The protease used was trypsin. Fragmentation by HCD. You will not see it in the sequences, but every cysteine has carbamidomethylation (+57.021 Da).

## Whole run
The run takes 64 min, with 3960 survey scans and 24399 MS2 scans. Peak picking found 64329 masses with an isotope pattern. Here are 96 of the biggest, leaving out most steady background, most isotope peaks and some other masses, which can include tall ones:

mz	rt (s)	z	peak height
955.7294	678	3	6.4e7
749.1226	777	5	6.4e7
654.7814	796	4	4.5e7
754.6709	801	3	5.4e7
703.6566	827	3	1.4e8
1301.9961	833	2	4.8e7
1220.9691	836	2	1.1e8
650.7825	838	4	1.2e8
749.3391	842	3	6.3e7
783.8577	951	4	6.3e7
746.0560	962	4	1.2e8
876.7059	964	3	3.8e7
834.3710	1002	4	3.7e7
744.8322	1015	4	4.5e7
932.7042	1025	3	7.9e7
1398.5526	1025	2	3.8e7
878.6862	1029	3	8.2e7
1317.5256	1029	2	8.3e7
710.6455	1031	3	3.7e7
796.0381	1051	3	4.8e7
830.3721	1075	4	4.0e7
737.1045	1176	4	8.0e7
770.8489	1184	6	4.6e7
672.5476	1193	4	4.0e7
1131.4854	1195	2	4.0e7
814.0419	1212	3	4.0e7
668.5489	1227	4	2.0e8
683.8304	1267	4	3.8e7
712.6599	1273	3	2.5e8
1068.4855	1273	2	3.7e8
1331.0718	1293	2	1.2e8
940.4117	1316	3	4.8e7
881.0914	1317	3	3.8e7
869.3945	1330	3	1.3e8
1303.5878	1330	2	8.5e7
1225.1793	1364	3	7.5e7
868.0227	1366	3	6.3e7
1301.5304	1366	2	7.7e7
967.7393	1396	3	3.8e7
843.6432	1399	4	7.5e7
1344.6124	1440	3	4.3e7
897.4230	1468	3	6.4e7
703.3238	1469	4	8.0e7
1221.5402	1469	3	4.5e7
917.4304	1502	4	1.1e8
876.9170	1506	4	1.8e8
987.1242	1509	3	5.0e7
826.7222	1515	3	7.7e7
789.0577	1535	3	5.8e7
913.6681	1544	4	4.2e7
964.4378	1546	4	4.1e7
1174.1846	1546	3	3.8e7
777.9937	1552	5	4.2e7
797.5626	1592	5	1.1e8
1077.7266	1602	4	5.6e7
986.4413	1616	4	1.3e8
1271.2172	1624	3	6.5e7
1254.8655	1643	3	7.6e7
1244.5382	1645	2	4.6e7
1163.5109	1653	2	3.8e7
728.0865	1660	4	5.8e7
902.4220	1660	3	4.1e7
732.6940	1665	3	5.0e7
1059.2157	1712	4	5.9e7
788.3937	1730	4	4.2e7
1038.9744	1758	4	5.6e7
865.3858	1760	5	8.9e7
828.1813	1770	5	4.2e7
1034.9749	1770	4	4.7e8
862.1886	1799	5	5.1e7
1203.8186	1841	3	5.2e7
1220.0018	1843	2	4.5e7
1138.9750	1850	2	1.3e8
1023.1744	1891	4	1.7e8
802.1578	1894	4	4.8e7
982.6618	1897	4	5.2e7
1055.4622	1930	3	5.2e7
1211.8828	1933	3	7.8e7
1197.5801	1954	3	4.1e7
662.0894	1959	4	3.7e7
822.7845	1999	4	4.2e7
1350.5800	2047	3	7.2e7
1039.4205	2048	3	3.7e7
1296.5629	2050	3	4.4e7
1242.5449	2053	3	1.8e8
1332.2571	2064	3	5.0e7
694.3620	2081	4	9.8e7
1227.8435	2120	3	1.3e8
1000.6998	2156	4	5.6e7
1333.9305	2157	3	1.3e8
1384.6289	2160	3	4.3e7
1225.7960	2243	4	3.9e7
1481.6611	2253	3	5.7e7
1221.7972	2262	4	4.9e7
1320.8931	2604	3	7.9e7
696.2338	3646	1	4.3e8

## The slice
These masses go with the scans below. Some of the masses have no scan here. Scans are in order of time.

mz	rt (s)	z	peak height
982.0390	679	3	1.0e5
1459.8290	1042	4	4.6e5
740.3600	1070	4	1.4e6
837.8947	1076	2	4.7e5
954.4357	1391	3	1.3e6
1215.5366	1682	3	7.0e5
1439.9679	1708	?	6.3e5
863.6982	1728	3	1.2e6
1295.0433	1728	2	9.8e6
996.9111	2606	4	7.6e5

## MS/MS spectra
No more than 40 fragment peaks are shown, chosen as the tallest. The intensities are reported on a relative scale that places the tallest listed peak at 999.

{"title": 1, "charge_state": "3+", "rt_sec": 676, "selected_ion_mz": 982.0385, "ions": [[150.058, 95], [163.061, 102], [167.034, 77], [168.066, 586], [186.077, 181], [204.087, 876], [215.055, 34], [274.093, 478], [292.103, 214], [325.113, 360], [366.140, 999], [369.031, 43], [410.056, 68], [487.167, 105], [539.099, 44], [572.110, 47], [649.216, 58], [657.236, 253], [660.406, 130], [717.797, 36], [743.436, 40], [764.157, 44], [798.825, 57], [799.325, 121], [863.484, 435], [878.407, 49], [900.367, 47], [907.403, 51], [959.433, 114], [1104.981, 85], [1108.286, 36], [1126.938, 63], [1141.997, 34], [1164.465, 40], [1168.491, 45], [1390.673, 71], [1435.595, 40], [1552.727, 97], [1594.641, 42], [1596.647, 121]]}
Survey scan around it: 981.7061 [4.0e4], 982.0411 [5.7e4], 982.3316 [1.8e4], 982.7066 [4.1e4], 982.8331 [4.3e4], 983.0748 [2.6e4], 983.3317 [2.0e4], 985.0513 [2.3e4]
Matched peaks: nothing assigned
Peptide: unknown

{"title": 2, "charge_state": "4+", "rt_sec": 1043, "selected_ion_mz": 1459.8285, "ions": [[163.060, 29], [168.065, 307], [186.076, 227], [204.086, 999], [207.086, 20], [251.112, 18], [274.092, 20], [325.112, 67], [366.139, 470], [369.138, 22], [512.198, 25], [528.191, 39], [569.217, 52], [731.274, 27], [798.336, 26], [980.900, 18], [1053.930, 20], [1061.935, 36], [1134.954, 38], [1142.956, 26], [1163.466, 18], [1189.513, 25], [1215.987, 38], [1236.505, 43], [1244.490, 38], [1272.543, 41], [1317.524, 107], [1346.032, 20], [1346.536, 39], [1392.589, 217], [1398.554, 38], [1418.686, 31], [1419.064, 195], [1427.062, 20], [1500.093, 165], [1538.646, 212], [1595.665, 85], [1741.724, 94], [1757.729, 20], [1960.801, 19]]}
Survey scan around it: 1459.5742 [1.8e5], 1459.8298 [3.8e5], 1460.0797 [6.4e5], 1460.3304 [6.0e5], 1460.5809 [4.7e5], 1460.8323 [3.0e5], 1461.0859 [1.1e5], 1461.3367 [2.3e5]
Matched peaks: nothing assigned
Peptide: unidentified

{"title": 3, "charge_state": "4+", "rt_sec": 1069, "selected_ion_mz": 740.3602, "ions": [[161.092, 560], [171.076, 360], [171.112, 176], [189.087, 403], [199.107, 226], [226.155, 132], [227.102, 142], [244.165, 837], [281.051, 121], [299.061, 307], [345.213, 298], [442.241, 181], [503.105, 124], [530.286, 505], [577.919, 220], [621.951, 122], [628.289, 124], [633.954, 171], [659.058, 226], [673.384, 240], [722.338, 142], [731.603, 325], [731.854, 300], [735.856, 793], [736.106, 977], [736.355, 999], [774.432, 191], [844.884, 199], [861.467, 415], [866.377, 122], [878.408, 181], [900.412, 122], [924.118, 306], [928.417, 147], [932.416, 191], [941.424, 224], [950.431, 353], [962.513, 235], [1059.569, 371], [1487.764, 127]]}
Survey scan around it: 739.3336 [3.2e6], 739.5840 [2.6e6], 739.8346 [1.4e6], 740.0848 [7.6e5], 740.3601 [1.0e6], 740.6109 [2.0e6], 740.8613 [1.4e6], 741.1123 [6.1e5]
Matched peaks: nothing assigned
Peptide: none found

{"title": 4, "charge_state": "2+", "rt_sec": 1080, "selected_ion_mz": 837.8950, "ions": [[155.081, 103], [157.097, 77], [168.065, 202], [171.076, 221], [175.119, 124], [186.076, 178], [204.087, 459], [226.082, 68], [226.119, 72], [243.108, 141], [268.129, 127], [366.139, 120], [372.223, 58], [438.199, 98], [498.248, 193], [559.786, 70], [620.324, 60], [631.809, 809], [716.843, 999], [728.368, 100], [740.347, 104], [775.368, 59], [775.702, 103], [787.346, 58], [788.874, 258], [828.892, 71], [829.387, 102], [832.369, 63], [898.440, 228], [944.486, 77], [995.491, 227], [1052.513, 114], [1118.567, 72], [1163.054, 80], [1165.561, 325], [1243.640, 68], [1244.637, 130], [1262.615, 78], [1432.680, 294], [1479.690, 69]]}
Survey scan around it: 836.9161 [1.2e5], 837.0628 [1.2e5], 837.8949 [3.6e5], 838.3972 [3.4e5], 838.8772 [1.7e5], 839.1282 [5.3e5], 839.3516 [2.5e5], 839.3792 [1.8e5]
Matched peaks:
- y1, 175.12
- y8, 728.37
- y10, 898.44
- y11, 995.49
- y11++, 498.25
- y12, 1052.51
- y13, 1165.56
- y14, 1262.62
- y14++, 631.81
- y16, 1432.68
- y16++, 716.84
- b2, 243.11
- b2-NH3, 226.08
- p-H2O++, 828.89
- p-NH3++, 829.39
- int. GP, 155.08
- int. P(ox)G, 171.08
- int. P(ox)GP, 268.13
- int. P(ox)GPP(ox)G, 438.20
Peptide: NQP(ox)GPP(ox)GPP(ox)GP(ox)P(ox)GAAGAR (prob. 40%); or something else (prob. 60%)

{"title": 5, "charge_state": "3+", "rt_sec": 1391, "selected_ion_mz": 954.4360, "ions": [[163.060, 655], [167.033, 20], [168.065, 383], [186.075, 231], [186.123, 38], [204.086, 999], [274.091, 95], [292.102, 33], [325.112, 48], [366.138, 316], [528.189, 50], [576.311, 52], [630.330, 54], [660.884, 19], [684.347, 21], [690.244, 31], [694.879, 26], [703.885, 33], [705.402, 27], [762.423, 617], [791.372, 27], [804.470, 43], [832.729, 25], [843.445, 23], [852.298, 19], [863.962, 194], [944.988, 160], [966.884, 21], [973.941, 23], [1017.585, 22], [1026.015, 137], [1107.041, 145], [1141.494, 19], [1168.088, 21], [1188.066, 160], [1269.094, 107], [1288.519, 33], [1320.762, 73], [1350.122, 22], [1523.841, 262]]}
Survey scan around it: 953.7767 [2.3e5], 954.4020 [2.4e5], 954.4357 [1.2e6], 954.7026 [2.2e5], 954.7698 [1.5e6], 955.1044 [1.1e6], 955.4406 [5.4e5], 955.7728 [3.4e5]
Matched peaks: nothing assigned
Peptide: no peptide assigned

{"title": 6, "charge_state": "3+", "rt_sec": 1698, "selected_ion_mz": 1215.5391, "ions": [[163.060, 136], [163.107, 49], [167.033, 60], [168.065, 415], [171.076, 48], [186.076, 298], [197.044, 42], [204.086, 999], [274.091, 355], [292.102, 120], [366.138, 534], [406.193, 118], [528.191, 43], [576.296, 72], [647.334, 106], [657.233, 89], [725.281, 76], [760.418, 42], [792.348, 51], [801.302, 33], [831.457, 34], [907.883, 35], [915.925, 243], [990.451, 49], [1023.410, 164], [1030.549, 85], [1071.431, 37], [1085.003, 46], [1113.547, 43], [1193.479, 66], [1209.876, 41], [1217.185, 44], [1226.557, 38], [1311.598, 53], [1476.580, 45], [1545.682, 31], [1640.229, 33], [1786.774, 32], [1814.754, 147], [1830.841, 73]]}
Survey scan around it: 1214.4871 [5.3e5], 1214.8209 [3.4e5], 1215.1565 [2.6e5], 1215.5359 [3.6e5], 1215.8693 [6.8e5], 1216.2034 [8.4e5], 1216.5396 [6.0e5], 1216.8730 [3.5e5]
Matched peaks: nothing assigned
Peptide: not identified

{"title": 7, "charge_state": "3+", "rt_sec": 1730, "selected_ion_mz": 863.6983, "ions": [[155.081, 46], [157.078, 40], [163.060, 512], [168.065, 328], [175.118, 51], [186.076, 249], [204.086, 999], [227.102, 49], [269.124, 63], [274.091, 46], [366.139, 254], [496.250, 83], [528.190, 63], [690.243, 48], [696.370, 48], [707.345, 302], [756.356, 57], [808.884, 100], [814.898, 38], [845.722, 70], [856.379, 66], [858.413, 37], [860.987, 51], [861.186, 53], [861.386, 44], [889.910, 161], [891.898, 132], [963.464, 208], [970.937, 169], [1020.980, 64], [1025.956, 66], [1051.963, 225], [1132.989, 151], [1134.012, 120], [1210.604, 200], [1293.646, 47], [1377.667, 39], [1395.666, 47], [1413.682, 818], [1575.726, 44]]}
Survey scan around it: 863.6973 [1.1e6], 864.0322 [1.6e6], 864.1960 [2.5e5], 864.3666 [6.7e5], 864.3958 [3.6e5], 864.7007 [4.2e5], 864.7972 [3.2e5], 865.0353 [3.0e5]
Matched peaks:
- y1, 175.12
- y4, 496.25
- HexNAc-2H2O, 168.07
- HexNAc-H2O, 186.08
- HexNAc, 204.09
- HexHexNAc, 366.14
- Hex2HexNAc, 528.19
- Y1++, 707.35
- Y2++, 808.88
- Y3++, 889.91
- Y4++, 970.94
- Y5++, 1051.96
- Y0, 1210.60
- Y1, 1413.68
Peptide: GELNSTLFSSR carrying about 1378 Da of N-glycan of unsettled composition (prob. 90%)

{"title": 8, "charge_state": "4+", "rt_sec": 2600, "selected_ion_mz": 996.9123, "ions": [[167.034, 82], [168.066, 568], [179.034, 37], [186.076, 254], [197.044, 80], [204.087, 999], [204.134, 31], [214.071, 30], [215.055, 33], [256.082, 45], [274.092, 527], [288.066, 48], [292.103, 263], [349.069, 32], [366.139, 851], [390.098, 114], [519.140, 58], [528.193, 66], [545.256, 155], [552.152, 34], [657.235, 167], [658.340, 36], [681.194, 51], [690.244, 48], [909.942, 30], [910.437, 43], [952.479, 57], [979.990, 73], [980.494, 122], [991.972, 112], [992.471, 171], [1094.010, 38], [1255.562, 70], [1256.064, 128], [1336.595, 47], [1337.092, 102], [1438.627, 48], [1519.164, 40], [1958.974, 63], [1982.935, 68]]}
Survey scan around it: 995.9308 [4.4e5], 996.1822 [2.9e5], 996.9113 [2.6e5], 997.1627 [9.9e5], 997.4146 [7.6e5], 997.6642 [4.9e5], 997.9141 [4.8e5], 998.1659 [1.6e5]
Matched peaks: nothing assigned
Peptide: no confident match

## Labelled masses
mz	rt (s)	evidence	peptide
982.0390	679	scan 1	unlabelled
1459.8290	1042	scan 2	unlabelled
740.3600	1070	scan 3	unlabelled
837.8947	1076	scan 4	NQP(ox)GPP(ox)GPP(ox)GP(ox)P(ox)GAAGAR (only a guess)
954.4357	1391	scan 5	unlabelled
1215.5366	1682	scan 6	unlabelled
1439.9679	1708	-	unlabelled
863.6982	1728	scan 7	GELNSTLFSSR carrying about 1378 Da of N-glycan of unsettled composition
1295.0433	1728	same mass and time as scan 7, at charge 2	GELNSTLFSSR plus an N-glycan near 1378 Da; its composition is open
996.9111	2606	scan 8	unlabelled